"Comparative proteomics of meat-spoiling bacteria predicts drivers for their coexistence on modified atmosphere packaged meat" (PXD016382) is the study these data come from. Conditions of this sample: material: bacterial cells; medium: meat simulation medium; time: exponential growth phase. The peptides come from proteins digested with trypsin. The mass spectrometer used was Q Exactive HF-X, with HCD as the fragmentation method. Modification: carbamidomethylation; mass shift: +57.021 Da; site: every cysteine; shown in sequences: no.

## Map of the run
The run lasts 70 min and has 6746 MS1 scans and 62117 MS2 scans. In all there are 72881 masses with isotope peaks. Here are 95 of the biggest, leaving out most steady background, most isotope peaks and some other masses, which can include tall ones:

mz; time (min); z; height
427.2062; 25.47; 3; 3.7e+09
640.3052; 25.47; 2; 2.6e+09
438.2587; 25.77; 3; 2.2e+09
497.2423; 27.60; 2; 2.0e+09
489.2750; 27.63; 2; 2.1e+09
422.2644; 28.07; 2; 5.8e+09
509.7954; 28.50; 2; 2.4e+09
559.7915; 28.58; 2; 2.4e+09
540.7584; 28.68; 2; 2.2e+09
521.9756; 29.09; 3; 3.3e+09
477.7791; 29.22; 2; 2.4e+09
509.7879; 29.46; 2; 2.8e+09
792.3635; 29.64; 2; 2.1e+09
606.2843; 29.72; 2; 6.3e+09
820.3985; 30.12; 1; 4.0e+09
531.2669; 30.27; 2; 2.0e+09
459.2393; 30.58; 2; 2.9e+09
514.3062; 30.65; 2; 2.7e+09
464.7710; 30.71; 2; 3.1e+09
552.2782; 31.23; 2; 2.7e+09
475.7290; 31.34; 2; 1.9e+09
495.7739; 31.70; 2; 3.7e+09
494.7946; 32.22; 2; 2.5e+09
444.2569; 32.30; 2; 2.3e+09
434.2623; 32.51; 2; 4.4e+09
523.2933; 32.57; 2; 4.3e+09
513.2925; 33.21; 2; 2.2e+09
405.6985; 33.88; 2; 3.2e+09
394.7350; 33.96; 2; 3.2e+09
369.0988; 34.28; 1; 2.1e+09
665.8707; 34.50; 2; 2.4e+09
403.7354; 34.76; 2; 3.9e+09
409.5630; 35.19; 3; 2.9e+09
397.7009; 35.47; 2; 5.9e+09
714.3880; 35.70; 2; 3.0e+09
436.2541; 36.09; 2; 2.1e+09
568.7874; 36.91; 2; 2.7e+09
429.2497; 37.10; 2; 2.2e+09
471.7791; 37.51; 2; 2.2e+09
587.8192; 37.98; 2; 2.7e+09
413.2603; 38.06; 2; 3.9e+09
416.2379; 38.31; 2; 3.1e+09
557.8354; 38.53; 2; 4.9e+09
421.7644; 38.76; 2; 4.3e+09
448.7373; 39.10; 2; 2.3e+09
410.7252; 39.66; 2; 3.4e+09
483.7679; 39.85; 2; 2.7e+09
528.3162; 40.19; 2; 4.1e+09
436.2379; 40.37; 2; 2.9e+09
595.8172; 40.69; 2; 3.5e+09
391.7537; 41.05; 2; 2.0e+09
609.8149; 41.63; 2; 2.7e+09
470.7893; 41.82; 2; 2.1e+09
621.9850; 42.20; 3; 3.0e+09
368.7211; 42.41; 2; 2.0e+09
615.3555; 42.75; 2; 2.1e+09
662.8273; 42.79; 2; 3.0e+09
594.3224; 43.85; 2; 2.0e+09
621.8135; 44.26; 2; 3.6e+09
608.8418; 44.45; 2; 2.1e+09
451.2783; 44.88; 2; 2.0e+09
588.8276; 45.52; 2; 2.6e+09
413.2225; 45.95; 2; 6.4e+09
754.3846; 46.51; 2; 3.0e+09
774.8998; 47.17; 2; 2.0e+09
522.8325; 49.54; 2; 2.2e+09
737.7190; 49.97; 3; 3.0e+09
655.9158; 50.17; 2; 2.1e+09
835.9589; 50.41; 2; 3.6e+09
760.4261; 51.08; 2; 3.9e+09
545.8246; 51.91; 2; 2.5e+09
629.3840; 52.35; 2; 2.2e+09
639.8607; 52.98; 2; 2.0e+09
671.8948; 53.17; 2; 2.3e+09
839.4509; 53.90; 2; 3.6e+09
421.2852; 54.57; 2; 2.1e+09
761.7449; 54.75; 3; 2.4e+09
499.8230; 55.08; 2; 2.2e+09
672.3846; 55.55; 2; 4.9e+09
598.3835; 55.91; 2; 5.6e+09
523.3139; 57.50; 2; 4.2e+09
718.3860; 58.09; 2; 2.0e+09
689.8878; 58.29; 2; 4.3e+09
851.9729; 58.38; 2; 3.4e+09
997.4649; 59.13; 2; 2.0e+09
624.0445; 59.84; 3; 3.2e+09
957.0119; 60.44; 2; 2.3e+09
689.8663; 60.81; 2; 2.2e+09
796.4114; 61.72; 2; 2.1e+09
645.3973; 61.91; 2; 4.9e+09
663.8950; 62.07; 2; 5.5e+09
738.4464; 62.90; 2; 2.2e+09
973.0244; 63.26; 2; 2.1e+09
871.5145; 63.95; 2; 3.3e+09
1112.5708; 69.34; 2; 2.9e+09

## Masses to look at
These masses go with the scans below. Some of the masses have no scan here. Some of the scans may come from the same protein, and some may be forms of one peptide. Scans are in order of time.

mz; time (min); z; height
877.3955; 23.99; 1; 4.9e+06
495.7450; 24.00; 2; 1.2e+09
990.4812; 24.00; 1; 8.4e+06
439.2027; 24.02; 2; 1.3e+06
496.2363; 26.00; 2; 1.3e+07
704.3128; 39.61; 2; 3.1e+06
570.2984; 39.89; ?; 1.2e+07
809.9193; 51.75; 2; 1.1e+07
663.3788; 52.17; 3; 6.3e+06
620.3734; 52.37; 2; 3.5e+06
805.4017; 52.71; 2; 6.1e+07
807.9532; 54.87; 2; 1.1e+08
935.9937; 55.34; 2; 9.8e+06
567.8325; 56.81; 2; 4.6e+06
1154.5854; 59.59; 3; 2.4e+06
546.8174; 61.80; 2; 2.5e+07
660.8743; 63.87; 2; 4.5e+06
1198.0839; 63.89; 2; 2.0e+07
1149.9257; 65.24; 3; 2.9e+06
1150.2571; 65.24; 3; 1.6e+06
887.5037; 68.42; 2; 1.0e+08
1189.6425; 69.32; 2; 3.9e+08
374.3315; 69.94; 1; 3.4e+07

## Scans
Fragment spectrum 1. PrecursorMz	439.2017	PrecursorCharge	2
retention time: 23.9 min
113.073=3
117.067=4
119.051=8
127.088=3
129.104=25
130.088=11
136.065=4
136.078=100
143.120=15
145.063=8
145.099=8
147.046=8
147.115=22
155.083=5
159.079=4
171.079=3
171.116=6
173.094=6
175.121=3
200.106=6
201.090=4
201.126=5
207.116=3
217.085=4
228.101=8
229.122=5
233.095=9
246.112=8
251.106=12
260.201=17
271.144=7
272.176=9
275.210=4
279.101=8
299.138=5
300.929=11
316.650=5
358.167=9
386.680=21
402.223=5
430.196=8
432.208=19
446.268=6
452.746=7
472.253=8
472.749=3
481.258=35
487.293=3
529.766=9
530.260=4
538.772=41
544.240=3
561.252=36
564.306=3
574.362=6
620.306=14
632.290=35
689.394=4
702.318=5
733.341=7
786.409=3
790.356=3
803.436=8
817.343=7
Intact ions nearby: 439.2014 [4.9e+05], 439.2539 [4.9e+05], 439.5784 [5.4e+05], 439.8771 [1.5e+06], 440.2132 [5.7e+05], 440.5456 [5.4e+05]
Matched peaks: {"561.252": "y4", "632.290": "y5", "386.680": "y7-H2O^2", "432.208": "y3", "358.167": "y6-H2O^2", "272.176": "y2", "228.101": "b3-H2O", "430.196": "precursor-H2O^2", "246.112": "b3", "145.063": "b2", "733.341": "y6", "299.138": "b4-H2O", "316.650": "y5^2", "117.067": "a2", "175.121": "y1", "790.356": "y7"}
Possible peptides:
#1 SGTAECPR (near certain)

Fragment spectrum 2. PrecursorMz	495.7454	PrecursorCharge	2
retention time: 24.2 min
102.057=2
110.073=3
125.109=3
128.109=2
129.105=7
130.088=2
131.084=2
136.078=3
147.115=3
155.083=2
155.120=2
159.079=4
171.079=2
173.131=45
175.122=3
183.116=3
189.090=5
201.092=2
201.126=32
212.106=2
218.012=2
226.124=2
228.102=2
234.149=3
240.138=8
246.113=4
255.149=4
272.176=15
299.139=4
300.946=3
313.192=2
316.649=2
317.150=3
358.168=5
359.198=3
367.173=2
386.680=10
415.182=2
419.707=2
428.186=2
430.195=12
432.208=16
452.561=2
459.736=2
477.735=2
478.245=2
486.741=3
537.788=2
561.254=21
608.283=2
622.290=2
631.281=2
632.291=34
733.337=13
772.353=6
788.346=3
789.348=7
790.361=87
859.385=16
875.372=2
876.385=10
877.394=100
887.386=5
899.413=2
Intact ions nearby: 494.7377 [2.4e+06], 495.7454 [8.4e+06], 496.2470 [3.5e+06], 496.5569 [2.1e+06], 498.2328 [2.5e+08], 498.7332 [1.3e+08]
Relative to scan 1, the neutral mass is about 113.09 Da heavier. The two peak together, so the shorter may have broken off the longer in the ion source. Recurring here: scan 1's y1, y2, y3, y4, y5, y5^2, y6 and y7. Shifted by that mass: that scan's b3 to 359.198 (b4 here).
Matched peaks: {"877.394": "y8", "790.361": "y7", "173.131": "a2", "632.291": "y5", "201.126": "b2", "561.254": "y4", "859.385": "y8-H2O", "432.208": "y3", "272.176": "y2", "733.337": "y6", "430.195": "y8-H2O^2", "386.680": "y7-H2O^2", "240.138": "b3-H2O", "772.353": "y7-H2O", "358.168": "y6-H2O^2", "255.149": "y2-NH3", "246.113": "int SGT", "159.079": "int GT", "486.741": "precursor-H2O^2", "183.116": "b2-H2O", "175.122": "y1", "317.150": "int SGTA", "359.198": "b4", "228.102": "int SGT-H2O", "316.649": "y5^2", "131.084": "int GT-CO", "102.057": "Imm-E", "367.173": "y6^2", "415.182": "y3-NH3"}
Possible peptides:
#1 ISGTAECPR (near certain)

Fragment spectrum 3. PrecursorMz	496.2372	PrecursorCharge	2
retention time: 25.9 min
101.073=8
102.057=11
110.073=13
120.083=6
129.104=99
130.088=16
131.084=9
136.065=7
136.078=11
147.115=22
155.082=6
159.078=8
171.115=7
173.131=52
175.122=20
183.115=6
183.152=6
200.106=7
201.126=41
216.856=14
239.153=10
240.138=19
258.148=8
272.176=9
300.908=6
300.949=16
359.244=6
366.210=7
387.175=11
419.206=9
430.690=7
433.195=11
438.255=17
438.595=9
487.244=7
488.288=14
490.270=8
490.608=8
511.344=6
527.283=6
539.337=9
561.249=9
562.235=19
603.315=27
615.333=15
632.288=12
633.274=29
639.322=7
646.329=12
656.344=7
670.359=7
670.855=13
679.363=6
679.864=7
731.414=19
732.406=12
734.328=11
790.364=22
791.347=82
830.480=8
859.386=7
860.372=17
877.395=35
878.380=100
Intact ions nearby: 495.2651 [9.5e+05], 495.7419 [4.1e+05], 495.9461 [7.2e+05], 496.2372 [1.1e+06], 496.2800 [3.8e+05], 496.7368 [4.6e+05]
Matched peaks: no ion series assigned
Possible peptides: unidentified

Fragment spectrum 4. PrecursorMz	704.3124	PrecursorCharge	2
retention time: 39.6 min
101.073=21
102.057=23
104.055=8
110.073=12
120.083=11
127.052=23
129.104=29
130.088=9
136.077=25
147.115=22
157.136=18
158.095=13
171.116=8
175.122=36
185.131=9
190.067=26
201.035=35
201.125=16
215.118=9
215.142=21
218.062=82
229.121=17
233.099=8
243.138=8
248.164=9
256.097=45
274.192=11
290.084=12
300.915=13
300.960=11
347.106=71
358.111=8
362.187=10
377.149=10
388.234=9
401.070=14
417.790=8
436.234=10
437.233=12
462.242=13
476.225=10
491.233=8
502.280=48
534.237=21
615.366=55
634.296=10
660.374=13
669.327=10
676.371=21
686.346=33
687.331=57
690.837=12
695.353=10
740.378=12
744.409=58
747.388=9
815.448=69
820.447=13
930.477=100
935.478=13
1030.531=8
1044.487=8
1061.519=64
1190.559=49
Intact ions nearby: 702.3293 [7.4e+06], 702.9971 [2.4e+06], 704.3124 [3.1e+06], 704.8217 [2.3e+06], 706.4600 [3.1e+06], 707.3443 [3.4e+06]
Matched peaks: {"930.477": "y8", "218.062": "b2", "347.106": "b3", "815.448": "y7", "1061.519": "y9", "744.409": "y6", "615.366": "y5", "1190.559": "y10", "502.280": "y4", "175.122": "y1", "190.067": "a2", "102.057": "Imm-E", "215.142": "int EL-CO", "158.095": "y1-NH3", "290.084": "int CE", "274.192": "y2", "388.234": "y3", "243.138": "int EL", "1044.487": "y9-NH3", "104.055": "Imm-M"}
Possible peptides:
#1 GCEMDAELNNVR (near certain)

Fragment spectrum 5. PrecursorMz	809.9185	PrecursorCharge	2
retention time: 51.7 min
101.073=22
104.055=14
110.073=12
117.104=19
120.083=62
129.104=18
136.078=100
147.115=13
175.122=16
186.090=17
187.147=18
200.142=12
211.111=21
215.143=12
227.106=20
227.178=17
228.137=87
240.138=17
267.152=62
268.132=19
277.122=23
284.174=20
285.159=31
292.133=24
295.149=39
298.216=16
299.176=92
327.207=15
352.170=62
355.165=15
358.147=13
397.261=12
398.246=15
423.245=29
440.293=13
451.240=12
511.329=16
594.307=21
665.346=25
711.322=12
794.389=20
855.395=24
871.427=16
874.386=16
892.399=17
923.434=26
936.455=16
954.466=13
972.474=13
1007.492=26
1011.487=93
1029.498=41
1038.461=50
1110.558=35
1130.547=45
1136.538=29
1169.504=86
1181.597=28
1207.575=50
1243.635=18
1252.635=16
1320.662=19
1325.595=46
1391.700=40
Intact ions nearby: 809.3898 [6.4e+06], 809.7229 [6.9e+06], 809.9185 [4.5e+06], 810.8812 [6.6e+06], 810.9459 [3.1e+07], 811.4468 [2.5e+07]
Matched peaks: {"299.176": "b3", "228.137": "b2", "120.083": "Imm-F", "1207.575": "y11", "1391.700": "y13", "1136.538": "y10", "1007.492": "y9", "277.122": "y2-H2O", "101.073": "Imm-Q", "211.111": "b2-NH3", "1320.662": "y12", "936.455": "y8", "200.142": "a2"}
Possible peptides:
#1 VQALAEAAREN(deam)GLEF (likely)

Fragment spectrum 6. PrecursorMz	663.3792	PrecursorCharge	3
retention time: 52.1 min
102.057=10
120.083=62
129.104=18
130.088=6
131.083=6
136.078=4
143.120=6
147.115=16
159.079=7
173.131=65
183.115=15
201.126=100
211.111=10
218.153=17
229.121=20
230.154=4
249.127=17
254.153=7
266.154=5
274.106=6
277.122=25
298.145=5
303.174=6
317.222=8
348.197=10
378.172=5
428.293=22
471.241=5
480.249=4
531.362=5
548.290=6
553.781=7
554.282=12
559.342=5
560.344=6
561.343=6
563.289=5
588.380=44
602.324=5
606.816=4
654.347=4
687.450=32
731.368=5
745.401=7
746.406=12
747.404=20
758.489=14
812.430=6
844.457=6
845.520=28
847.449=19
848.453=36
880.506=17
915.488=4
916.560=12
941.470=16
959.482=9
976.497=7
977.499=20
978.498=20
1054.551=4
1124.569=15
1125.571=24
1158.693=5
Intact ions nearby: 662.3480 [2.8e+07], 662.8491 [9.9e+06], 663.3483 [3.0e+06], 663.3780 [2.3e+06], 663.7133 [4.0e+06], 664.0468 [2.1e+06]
Matched peaks: {"201.126": "a2", "588.380": "y6", "687.450": "y7", "845.520": "y9", "229.121": "b2", "129.104": "y1-H2O", "218.153": "y2", "880.506": "y18^2", "941.470": "b9-H2O", "147.115": "y1", "758.489": "y8", "916.560": "y10", "102.057": "a1", "211.111": "b2-H2O", "959.482": "b9", "317.222": "y3", "159.079": "int AS", "274.106": "int SGE", "130.088": "y1-NH3", "131.083": "int AS-CO", "812.430": "b8-H2O", "731.368": "b7", "1158.693": "y12", "531.362": "y5", "298.145": "b3-H2O", "471.241": "b9-H2O^2", "1054.551": "b10-H2O", "230.154": "int TK", "480.249": "b9^2", "606.816": "b12-H2O^2"}
Possible peptides:
#1 EVSGETKVELASAVGTLVAK (near certain)

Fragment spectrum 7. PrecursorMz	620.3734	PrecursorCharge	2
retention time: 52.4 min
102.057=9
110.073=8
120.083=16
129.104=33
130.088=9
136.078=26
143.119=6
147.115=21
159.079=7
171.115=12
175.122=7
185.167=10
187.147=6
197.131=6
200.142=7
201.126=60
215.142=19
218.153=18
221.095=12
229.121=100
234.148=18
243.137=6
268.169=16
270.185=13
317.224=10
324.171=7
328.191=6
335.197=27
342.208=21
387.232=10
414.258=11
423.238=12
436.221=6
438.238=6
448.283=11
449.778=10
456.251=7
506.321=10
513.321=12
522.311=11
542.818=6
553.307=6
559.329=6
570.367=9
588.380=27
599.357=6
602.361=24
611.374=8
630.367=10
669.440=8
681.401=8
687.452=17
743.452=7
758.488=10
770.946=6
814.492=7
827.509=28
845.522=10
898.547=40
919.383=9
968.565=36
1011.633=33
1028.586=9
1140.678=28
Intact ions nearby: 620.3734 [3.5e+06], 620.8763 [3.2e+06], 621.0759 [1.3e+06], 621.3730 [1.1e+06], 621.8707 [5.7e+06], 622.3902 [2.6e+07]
Relative to scan 6, this peptide measures about 748.38 Da lighter. Shared peaks include scan 6's y1, y2, y3, y6, y7 and y8. Moved by the same mass, divided by the ion's charge: that scan's y18^2 to 506.321 (y11^2 here).
Matched peaks: {"229.121": "b2", "201.126": "a2", "898.547": "y10", "129.104": "y1-H2O", "1011.633": "y11", "1140.678": "y12", "827.509": "y9", "588.380": "y6", "147.115": "y1", "342.208": "b3", "215.142": "int TL", "218.153": "y2", "687.452": "y7", "171.115": "int AV", "414.258": "y9^2", "449.778": "y10^2", "758.488": "y8", "317.224": "y3", "506.321": "y11^2", "570.367": "y6-H2O", "102.057": "Imm-E", "130.088": "y1-NH3", "669.440": "y7-H2O", "611.374": "precursor-H2O^2", "159.079": "int GT", "200.142": "y2-H2O", "553.307": "b6", "197.131": "int TL-H2O", "187.147": "int TL-CO", "143.119": "int AV-CO", "243.137": "int EL"}
Possible peptides:
#1 VELAS(-h2o)AVGTLVAK (very likely)

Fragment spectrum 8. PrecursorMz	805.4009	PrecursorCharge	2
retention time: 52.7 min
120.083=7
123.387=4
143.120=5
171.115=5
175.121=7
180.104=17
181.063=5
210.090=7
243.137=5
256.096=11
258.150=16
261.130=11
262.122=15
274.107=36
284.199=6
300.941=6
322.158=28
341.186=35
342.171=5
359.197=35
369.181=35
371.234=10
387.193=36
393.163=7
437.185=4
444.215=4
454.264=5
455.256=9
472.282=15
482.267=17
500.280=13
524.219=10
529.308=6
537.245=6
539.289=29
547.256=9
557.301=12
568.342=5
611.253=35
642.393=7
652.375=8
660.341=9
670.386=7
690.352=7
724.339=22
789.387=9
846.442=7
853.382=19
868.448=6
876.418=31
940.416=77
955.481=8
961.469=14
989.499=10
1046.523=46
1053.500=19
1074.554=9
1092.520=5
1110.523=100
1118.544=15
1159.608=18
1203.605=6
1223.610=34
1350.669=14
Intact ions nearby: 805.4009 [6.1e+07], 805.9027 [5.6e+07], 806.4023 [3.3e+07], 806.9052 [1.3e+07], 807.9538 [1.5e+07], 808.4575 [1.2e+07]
Matched peaks: {"1110.523": "y10", "940.416": "y8", "1046.523": "y10-CH4SO", "387.193": "b4", "274.107": "b3", "611.253": "y5", "359.197": "a4", "369.181": "b4-H2O", "1223.610": "y11", "876.418": "y8-CH4SO", "539.289": "b6-H2O", "322.158": "y2", "724.339": "y6", "1053.500": "y9", "853.382": "y7", "1159.608": "y11-CH4SO", "482.267": "b5-H2O", "258.150": "int SGL", "472.282": "a5", "500.280": "b5", "557.301": "b6", "256.096": "b3-H2O", "524.219": "y4", "371.234": "int SGLL", "989.499": "y9-CH4SO", "789.387": "y7-CH4SO", "547.256": "y10-NH3^2", "660.341": "y12-NH3^2", "652.375": "b7-H2O", "670.386": "b7", "175.121": "y1", "642.393": "a7", "529.308": "a6", "868.448": "b9-H2O", "284.199": "int GLL", "171.115": "int GL", "143.120": "int GL-CO", "1092.520": "y10-H2O", "243.137": "int EI", "437.185": "y3"}
Possible peptides:
#1 ESGLLGLSEISSDM(ox)R (near certain)
Probable second peptide in the scan: IM(ox)FEIDGVSEEVAR/2 at m/z 805.90, with b2 261.130, b4 537.245, y6 690.352, y8 846.442, y9 961.469, y10 1074.554, y11 1203.605, y12 1350.669

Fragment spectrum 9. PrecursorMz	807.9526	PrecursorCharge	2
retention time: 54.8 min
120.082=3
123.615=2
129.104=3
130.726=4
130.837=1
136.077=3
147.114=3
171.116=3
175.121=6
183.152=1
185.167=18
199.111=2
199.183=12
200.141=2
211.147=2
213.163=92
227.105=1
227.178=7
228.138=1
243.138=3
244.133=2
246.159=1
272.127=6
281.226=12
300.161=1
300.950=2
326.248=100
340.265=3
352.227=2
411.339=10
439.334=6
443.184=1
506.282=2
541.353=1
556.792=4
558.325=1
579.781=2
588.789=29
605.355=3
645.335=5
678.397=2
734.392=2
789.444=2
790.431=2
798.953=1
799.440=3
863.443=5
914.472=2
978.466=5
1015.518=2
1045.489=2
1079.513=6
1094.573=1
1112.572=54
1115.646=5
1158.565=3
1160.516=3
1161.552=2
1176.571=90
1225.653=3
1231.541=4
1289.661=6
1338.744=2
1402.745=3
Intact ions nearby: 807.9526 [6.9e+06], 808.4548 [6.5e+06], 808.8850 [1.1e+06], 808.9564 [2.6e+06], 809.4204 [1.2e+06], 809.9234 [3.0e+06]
Matched peaks: {"326.248": "b3", "213.163": "b2", "1176.571": "y10", "1112.572": "y10-CH4SO", "588.789": "y10^2", "185.167": "a2", "199.183": "int LL-CO", "411.339": "a4", "227.178": "int LL", "439.334": "b4", "175.121": "y1", "1079.513": "y9", "1289.661": "y11", "645.335": "y11^2", "863.443": "y7", "978.466": "y8", "556.792": "y10-CH4SO^2", "1402.745": "y12", "340.265": "int LLI", "1158.565": "y10-H2O", "171.116": "int PT-CO", "1225.653": "y11-CH4SO", "605.355": "y5", "799.440": "precursor-NH3^2", "199.111": "int PT", "579.781": "y10-H2O^2", "734.392": "y6", "506.282": "y4", "211.147": "int IP", "914.472": "y8-CH4SO", "1338.744": "y12-CH4SO", "1015.518": "y9-CH4SO", "246.159": "y2", "443.184": "int PTDE", "183.152": "int IP-CO", "541.353": "y5-CH4SO", "798.953": "precursor-H2O^2"}
Possible peptides:
#1 VLLIPTDEEVM(ox)IAR (near certain)

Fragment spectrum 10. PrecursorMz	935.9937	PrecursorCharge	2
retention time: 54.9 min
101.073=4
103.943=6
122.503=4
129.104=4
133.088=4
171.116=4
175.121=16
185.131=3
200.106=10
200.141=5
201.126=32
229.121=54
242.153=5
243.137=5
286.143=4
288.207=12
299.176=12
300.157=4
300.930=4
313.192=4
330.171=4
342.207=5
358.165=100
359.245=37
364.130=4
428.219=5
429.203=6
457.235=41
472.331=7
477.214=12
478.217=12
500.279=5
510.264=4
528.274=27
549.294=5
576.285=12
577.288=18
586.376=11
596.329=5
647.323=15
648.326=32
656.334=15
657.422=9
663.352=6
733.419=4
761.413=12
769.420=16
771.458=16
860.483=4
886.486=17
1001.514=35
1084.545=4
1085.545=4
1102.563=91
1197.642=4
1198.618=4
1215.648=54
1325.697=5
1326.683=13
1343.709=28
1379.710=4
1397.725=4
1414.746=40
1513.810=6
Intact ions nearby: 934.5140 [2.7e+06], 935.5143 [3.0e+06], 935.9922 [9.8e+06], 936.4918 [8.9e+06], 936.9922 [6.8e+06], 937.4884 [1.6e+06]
Matched peaks: {"358.165": "b3", "1102.563": "y10", "229.121": "b2", "1215.648": "y11", "457.235": "b4", "1414.746": "y13", "359.245": "y3", "1001.514": "y9", "201.126": "a2", "1343.709": "y12", "528.274": "b5", "886.486": "y8", "175.121": "y1", "769.420": "b7", "771.458": "y7", "656.334": "b6", "1326.683": "y12-NH3", "299.176": "int VAQ", "288.207": "y2", "586.376": "y5", "200.106": "int AQ", "472.331": "y4", "663.352": "y12-H2O^2", "1513.810": "y14", "1325.697": "y12-H2O", "500.279": "a5", "428.219": "int EVAQ", "243.137": "int LE", "242.153": "int QL", "342.207": "int LEV", "1085.545": "y10-NH3", "1397.725": "y13-NH3", "171.116": "int VA", "1198.618": "y11-NH3", "330.171": "a3", "1197.642": "y11-H2O", "300.157": "int EVA", "101.073": "Imm-Q", "313.192": "int AQL", "510.264": "b5-H2O", "1084.545": "y10-H2O", "185.131": "int IA"}
Possible peptides:
#1 DLEVAQLTDDNANIALR (near certain)

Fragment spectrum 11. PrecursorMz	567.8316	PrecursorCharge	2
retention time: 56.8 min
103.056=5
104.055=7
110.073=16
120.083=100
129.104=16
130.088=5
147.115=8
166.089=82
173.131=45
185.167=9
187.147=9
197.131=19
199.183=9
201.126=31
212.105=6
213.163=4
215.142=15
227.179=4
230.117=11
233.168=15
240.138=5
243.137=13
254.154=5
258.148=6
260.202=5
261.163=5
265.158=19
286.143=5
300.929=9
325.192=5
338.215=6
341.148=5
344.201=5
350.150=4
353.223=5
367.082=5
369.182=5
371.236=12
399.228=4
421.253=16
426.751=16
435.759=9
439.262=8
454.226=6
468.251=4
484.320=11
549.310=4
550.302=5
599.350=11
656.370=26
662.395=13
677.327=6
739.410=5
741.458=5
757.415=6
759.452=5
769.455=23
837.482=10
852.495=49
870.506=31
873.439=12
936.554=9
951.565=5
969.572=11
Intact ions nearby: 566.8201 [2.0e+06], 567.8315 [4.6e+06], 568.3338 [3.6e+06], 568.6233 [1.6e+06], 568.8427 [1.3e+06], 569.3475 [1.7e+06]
Matched peaks: {"120.083": "Imm-F", "166.089": "y1", "852.495": "b8-H2O", "173.131": "int TV-CO", "201.126": "int TV", "870.506": "b8", "656.370": "b6", "769.455": "b7", "265.158": "y2", "197.131": "int IT-H2O", "426.751": "b8-H2O^2", "215.142": "int IT", "243.137": "int EI", "371.236": "b3", "599.350": "b5", "484.320": "b4", "969.572": "b9", "435.759": "b8^2", "187.147": "int IT-CO", "199.183": "int II-CO", "258.148": "b2", "951.565": "b9-H2O", "741.458": "a7", "240.138": "b2-H2O", "286.143": "int IDG", "353.223": "b3-H2O", "399.228": "int IIDG", "227.179": "int II"}
Possible peptides:
#1 KEIIDGITVF (near certain)

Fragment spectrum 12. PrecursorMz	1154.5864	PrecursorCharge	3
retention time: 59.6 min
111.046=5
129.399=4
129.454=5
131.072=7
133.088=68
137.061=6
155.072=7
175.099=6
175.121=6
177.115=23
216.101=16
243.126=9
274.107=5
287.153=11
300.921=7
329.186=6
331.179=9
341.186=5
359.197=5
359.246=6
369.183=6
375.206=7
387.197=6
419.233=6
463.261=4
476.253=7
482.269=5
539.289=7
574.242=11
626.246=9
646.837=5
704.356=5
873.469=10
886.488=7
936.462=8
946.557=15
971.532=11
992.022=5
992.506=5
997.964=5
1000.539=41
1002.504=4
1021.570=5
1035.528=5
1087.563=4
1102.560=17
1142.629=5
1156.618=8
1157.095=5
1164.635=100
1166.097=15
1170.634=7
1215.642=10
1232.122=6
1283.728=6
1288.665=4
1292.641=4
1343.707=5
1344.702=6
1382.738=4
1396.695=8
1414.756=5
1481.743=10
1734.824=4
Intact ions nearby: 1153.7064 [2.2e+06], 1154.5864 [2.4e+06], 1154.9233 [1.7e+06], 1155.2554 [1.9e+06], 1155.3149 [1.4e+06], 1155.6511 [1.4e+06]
Against scan 8, the neutral mass is about 1851.95 Da heavier. Recurring here: that scan's b3, b4 and y1.
Matched peaks: {"1102.560": "y10", "1481.743": "y27^2", "1215.642": "y11", "1396.695": "y25^2", "539.289": "b6-H2O", "886.488": "y8", "1344.702": "y12 isotope", "359.246": "y3", "175.121": "y1", "1232.122": "y22^2", "369.183": "b4-H2O", "387.197": "b4", "274.107": "b3", "1343.707": "y12", "1414.756": "y13", "359.197": "a4", "482.269": "b5-H2O", "1087.563": "y19^2"}
Possible peptides:
#1 ESGLLGLSEISSDM(ox)RDLEVAQLTDDNANIALR (very likely)

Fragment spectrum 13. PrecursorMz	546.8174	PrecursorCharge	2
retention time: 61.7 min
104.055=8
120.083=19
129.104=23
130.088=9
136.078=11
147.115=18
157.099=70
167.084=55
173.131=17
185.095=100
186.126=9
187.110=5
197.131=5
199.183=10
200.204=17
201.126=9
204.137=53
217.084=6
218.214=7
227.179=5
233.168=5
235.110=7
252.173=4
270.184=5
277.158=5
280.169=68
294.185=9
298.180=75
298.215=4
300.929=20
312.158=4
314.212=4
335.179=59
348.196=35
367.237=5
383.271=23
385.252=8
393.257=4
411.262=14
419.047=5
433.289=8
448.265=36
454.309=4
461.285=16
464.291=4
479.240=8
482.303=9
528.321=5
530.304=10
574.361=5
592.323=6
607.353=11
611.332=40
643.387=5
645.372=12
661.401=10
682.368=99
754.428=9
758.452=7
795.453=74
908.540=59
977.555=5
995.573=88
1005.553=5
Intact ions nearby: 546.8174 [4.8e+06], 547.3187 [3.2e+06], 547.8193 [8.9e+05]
Matched peaks: {"185.095": "b2", "682.368": "y6", "995.573": "y9", "298.180": "b3", "795.453": "y7", "157.099": "a2", "280.169": "b3-H2O", "908.540": "y8", "335.179": "y3", "167.084": "b2-H2O", "204.137": "y2", "611.332": "y5", "448.265": "y4", "348.196": "int IAY", "129.104": "y1-H2O", "383.271": "a4", "147.115": "y1", "173.131": "int SL-CO", "461.285": "int LIAY", "411.262": "b4", "645.372": "b6", "136.078": "Imm-Y", "199.183": "int LI-CO", "201.126": "int SL", "130.088": "y1-NH3", "482.303": "b5", "186.126": "y2-H2O", "104.055": "Imm-M", "385.252": "int SLIA", "479.240": "int AYLM", "235.110": "int AY", "758.452": "b7", "227.179": "int LI", "187.110": "y2-NH3", "977.555": "y9-H2O", "277.158": "int YL", "270.184": "a3", "464.291": "b5-H2O", "314.212": "int SLI", "298.215": "int LIA", "393.257": "b4-H2O", "454.309": "a5"}
Possible peptides:
#1 PSLIAYLMGK (near certain)

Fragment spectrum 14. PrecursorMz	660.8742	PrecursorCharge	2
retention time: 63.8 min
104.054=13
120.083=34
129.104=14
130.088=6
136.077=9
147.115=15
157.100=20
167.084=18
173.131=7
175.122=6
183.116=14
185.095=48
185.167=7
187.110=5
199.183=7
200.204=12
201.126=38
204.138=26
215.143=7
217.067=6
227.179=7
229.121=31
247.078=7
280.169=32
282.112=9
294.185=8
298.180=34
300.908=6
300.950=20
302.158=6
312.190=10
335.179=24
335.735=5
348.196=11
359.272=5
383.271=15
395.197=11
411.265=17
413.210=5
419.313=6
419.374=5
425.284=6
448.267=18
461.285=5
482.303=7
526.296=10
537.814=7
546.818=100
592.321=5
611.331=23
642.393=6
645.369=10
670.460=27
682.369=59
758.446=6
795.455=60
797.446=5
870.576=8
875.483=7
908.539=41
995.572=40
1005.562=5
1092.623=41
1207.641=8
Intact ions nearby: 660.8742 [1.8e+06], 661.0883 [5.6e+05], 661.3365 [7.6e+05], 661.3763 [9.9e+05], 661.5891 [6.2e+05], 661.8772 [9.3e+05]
Relative to scan 13, the neutral mass is about 228.11 Da heavier. The peaks in common include that scan's y2, y3, y4, y5, y6, y7, y8 and y9. Shifted by that mass: scan 13's b2 to 413.210 (b4 here), b3 to 526.296 (b5 here).
Matched peaks: {"546.818": "y10^2", "795.455": "y7", "682.369": "y6", "185.095": "int PS", "1092.623": "y10", "908.539": "y8", "995.572": "y9", "201.126": "a2", "298.180": "a3", "229.121": "b2", "204.138": "y2", "335.179": "y3", "611.331": "y5", "157.100": "int PS-CO", "448.267": "y4", "167.084": "int PS-H2O", "411.265": "int PSLI", "147.115": "y1", "129.104": "y1-H2O", "104.054": "Imm-M", "348.196": "int IAY", "395.197": "b4-H2O", "526.296": "b5", "645.369": "int PSLIAY", "136.077": "Imm-Y", "482.303": "int PSLIA", "537.814": "y10-H2O^2", "199.183": "int LI-CO", "227.179": "int LI", "302.158": "int LMG", "130.088": "y1-NH3", "413.210": "b4", "461.285": "int LIAY", "187.110": "y2-NH3"}
Possible peptides:
#1 IDPSLIAYLMGK (near certain)

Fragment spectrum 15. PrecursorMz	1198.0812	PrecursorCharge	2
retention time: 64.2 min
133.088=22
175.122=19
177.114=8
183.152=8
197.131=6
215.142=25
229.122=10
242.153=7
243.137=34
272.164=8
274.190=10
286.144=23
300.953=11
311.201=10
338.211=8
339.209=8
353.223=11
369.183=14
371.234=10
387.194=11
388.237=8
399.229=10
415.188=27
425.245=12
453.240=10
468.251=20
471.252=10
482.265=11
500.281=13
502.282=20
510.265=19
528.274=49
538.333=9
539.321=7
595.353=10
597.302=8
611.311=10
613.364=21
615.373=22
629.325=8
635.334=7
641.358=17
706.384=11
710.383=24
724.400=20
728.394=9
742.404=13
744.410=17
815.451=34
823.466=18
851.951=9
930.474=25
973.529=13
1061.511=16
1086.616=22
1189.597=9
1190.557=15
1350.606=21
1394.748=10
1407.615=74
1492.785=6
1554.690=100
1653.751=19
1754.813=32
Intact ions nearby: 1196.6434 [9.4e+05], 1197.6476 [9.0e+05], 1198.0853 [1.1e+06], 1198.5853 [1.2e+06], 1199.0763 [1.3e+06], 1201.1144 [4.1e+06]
Against scan 4, this peptide measures about 987.54 Da heavier. Recurring here: scan 4's y3, y4, y5, y6, y7, y8, y9 and y10.
Matched peaks: {"1554.690": "y13", "1407.615": "y12", "528.274": "b5", "815.451": "y7", "243.137": "b2", "1754.813": "y15", "215.142": "a2", "930.474": "y8", "286.144": "int IDG", "615.373": "y5", "1350.606": "y11", "613.364": "a6", "724.400": "b7-H2O", "502.282": "y4", "510.265": "b5-H2O", "1653.751": "y14", "175.122": "y1", "823.466": "b8-H2O", "744.410": "y6", "641.358": "b6", "1061.511": "y9", "1190.557": "y10", "742.404": "b7", "500.281": "a5", "387.194": "int DGIT", "453.240": "b4-H2O", "399.229": "int IIDG", "471.252": "b4", "371.234": "int GITV", "229.122": "int ID", "274.190": "y2", "388.237": "y3", "338.211": "b3-H2O", "272.164": "int GIT"}
Possible peptides:
#1 EIIDGITVFGCEMDAELNNVR (near certain)

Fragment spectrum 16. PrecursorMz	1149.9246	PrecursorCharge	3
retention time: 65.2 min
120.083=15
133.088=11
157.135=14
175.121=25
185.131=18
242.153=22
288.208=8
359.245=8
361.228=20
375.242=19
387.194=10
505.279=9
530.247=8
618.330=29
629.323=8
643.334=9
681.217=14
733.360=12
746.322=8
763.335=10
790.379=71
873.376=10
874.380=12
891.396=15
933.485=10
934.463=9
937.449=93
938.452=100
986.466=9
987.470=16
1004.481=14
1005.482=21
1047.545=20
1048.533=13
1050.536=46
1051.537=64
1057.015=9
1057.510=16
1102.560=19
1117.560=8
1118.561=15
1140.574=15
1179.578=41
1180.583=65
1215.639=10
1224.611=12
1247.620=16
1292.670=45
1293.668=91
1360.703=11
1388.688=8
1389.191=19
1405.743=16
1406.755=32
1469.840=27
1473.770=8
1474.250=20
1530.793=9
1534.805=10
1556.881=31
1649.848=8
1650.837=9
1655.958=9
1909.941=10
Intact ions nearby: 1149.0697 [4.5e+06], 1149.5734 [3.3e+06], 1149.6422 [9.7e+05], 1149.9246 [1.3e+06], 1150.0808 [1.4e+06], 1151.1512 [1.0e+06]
Matched peaks: {"175.121": "y1", "1474.250": "y27^2", "1389.191": "y25^2", "1102.560": "y10", "1224.611": "y22^2", "387.194": "b4", "1215.639": "y11", "1650.837": "y31-NH3^2", "1530.793": "y28^2", "288.208": "y2", "359.245": "y3"}
Possible peptides:
#1 ESGLLGLSEISSDMRDLEVAQ(deam)LTDDNANIALR as its M+1 isotope (toss-up)
#2 ESGLLGLSEISSDMRDLEVAQLTDDNANIALR as its M+2 isotope (long shot)
The 1 Da shift has two readings: isotope or deamidation.

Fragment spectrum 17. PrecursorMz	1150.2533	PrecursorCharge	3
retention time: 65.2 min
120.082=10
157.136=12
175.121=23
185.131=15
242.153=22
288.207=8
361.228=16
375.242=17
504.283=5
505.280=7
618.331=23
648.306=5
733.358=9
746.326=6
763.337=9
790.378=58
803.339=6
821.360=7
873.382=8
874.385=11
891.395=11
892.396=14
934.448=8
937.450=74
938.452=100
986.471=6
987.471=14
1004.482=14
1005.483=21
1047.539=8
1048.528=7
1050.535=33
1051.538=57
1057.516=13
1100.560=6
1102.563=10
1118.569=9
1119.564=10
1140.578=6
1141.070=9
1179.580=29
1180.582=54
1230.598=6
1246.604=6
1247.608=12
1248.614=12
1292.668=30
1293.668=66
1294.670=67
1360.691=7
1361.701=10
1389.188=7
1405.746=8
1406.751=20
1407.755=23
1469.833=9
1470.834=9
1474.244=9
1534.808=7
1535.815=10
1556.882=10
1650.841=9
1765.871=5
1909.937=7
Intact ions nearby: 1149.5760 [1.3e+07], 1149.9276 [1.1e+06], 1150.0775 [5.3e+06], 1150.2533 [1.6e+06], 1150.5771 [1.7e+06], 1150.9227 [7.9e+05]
Matched peaks: {"1180.582": "y21^2", "175.121": "y1", "1102.563": "y10", "288.207": "y2"}
Possible peptides:
#1 ESGLLGLSEISSDMRDLEVAQLTDDNANIALR as its M+3 isotope (long shot)
#2 ESGLLGLSEISSDMRDLEVAQ(deam)LTDDNANIALR as its M+2 isotope (long shot)
The 1 Da shift has two readings: isotope or deamidation.

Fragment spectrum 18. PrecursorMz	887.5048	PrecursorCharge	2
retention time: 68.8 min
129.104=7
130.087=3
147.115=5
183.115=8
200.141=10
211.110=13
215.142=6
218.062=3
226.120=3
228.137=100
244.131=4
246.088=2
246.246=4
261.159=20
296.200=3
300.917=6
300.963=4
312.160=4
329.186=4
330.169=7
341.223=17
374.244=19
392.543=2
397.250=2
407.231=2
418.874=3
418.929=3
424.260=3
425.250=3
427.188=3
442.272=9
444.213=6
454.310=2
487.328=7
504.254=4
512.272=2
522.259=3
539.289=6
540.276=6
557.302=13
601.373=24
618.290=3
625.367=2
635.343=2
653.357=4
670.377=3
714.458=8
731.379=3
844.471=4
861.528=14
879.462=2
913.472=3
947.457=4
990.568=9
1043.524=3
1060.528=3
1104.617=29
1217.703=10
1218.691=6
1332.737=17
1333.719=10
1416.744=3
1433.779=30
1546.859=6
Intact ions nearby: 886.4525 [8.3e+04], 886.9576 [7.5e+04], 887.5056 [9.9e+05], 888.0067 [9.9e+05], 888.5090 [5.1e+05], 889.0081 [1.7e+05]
Matched peaks: {"228.137": "b2", "1433.779": "y12", "1104.617": "y9", "601.373": "y5", "261.159": "y2", "374.244": "y3", "341.223": "b3", "1332.737": "y11", "861.528": "y7", "557.302": "b5", "211.110": "b2-NH3", "200.141": "a2", "1217.703": "y10", "442.272": "b4", "990.568": "y8", "714.458": "y6", "487.328": "y4", "330.169": "int ITD", "129.104": "y1-H2O", "444.213": "int NITD", "539.289": "b5-H2O", "215.142": "int IT", "1546.859": "y13", "540.276": "b5-NH3", "147.115": "y1", "312.160": "int ITD-H2O", "653.357": "b6-NH3", "329.186": "int NIT", "504.254": "int INEF", "244.131": "y2-NH3", "130.087": "y1-NH3", "670.377": "b6", "1416.744": "y12-NH3", "913.472": "b8", "424.260": "b4-H2O", "1043.524": "b9-NH3", "425.250": "b4-NH3", "454.310": "int INIL"}
Possible peptides:
#1 LNITDINEFINILNK (near certain)

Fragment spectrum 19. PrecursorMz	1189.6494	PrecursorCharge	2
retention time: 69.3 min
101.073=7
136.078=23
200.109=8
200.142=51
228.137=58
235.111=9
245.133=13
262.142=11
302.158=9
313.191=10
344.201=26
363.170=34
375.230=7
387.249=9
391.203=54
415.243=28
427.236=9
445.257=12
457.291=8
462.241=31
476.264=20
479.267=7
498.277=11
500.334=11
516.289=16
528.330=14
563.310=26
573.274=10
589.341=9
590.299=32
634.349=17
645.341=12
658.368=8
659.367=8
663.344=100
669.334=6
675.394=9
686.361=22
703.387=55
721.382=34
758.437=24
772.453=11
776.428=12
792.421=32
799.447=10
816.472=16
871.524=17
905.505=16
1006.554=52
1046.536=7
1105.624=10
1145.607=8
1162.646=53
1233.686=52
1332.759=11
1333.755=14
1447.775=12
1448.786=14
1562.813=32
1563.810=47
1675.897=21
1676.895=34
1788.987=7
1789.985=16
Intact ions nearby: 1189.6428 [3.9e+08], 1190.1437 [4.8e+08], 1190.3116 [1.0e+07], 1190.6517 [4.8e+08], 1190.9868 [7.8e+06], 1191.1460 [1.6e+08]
Matched peaks: {"228.137": "b2", "703.387": "b6", "391.203": "b3", "1162.646": "y12", "1006.554": "y10", "1233.686": "y13", "200.142": "a2", "1563.810": "y16 isotope", "721.382": "y7", "1676.895": "y17 isotope", "363.170": "int YAQ", "590.299": "b5", "1562.813": "y16", "792.421": "y8", "462.241": "b4", "563.310": "y5", "136.078": "Imm-Y", "686.361": "b6-NH3", "1675.897": "y17", "634.349": "y6", "905.505": "y9", "816.472": "b7", "1448.786": "y15 isotope", "1333.755": "y14 isotope", "1447.775": "y15", "262.142": "y2", "1332.759": "y14", "1105.624": "y11", "313.191": "int AQL", "799.447": "b7-NH3", "573.274": "b5-NH3", "235.111": "int YA", "675.394": "a6", "658.368": "y14-NH3^2", "1145.607": "b10", "1788.987": "y18", "375.230": "y3", "1046.536": "b9", "101.073": "Imm-Q"}
Possible peptides:
#1 NIYAQLIDDVAGVTLASASTLDK (very likely)

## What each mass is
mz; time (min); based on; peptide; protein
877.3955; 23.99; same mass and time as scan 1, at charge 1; SGTAECPR; rplR
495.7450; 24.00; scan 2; ISGTAECPR; rplR
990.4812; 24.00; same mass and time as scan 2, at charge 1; ISGTAECPR; rplR
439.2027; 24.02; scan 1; SGTAECPR; rplR
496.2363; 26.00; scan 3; unlabelled; -
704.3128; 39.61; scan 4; GCEMDAELNNVR; ackA
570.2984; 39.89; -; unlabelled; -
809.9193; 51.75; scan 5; VQALAEAAREN(deam)GLEF (uncertain); rplR, if the peptide is right
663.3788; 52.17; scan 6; EVSGETKVELASAVGTLVAK; rplR
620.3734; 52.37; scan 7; VELAS(-h2o)AVGTLVAK; rplR
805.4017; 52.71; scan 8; ESGLLGLSEISSDM(ox)R; ackA
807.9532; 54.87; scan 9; VLLIPTDEEVM(ox)IAR; ackA
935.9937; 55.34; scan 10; DLEVAQLTDDNANIALR; ackA
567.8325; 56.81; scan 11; KEIIDGITVF; ackA
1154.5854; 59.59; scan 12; ESGLLGLSEISSDM(ox)RDLEVAQLTDDNANIALR; ackA
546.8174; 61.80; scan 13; PSLIAYLMGK; ackA
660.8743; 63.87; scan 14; IDPSLIAYLMGK; ackA
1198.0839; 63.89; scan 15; EIIDGITVFGCEMDAELNNVR; ackA
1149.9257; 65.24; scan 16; ESGLLGLSEISSDMRDLEVAQ(deam)LTDDNANIALR as its M+1 isotope (uncertain); ackA, if the peptide is right
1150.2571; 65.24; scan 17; ESGLLGLSEISSDMRDLEVAQLTDDNANIALR as its M+3 isotope (only a guess); ackA, if the peptide is right
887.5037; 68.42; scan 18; LNITDINEFINILNK; ackA
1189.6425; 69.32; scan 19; NIYAQLIDDVAGVTLASASTLDK; rplR
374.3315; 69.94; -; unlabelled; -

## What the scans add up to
- Scans 1, 2, 6, 7 and 19: 5 peptides of Large ribosomal subunit protein uL18 (rplR, A0A2R7ZTX5). These scans cover residues 22-30 and 39-81 of its 118 residues. Scan 5 may belong here too.
- Scans 4, 8, 9, 10, 11, 12, 13, 14, 15 and 18: 10 peptides of Acetate kinase (ackA, A0A2R8A1N6). These scans cover residues 244-302, 340-361 and 376-389 of its 396 residues. Scans 16 and 17 may belong here too.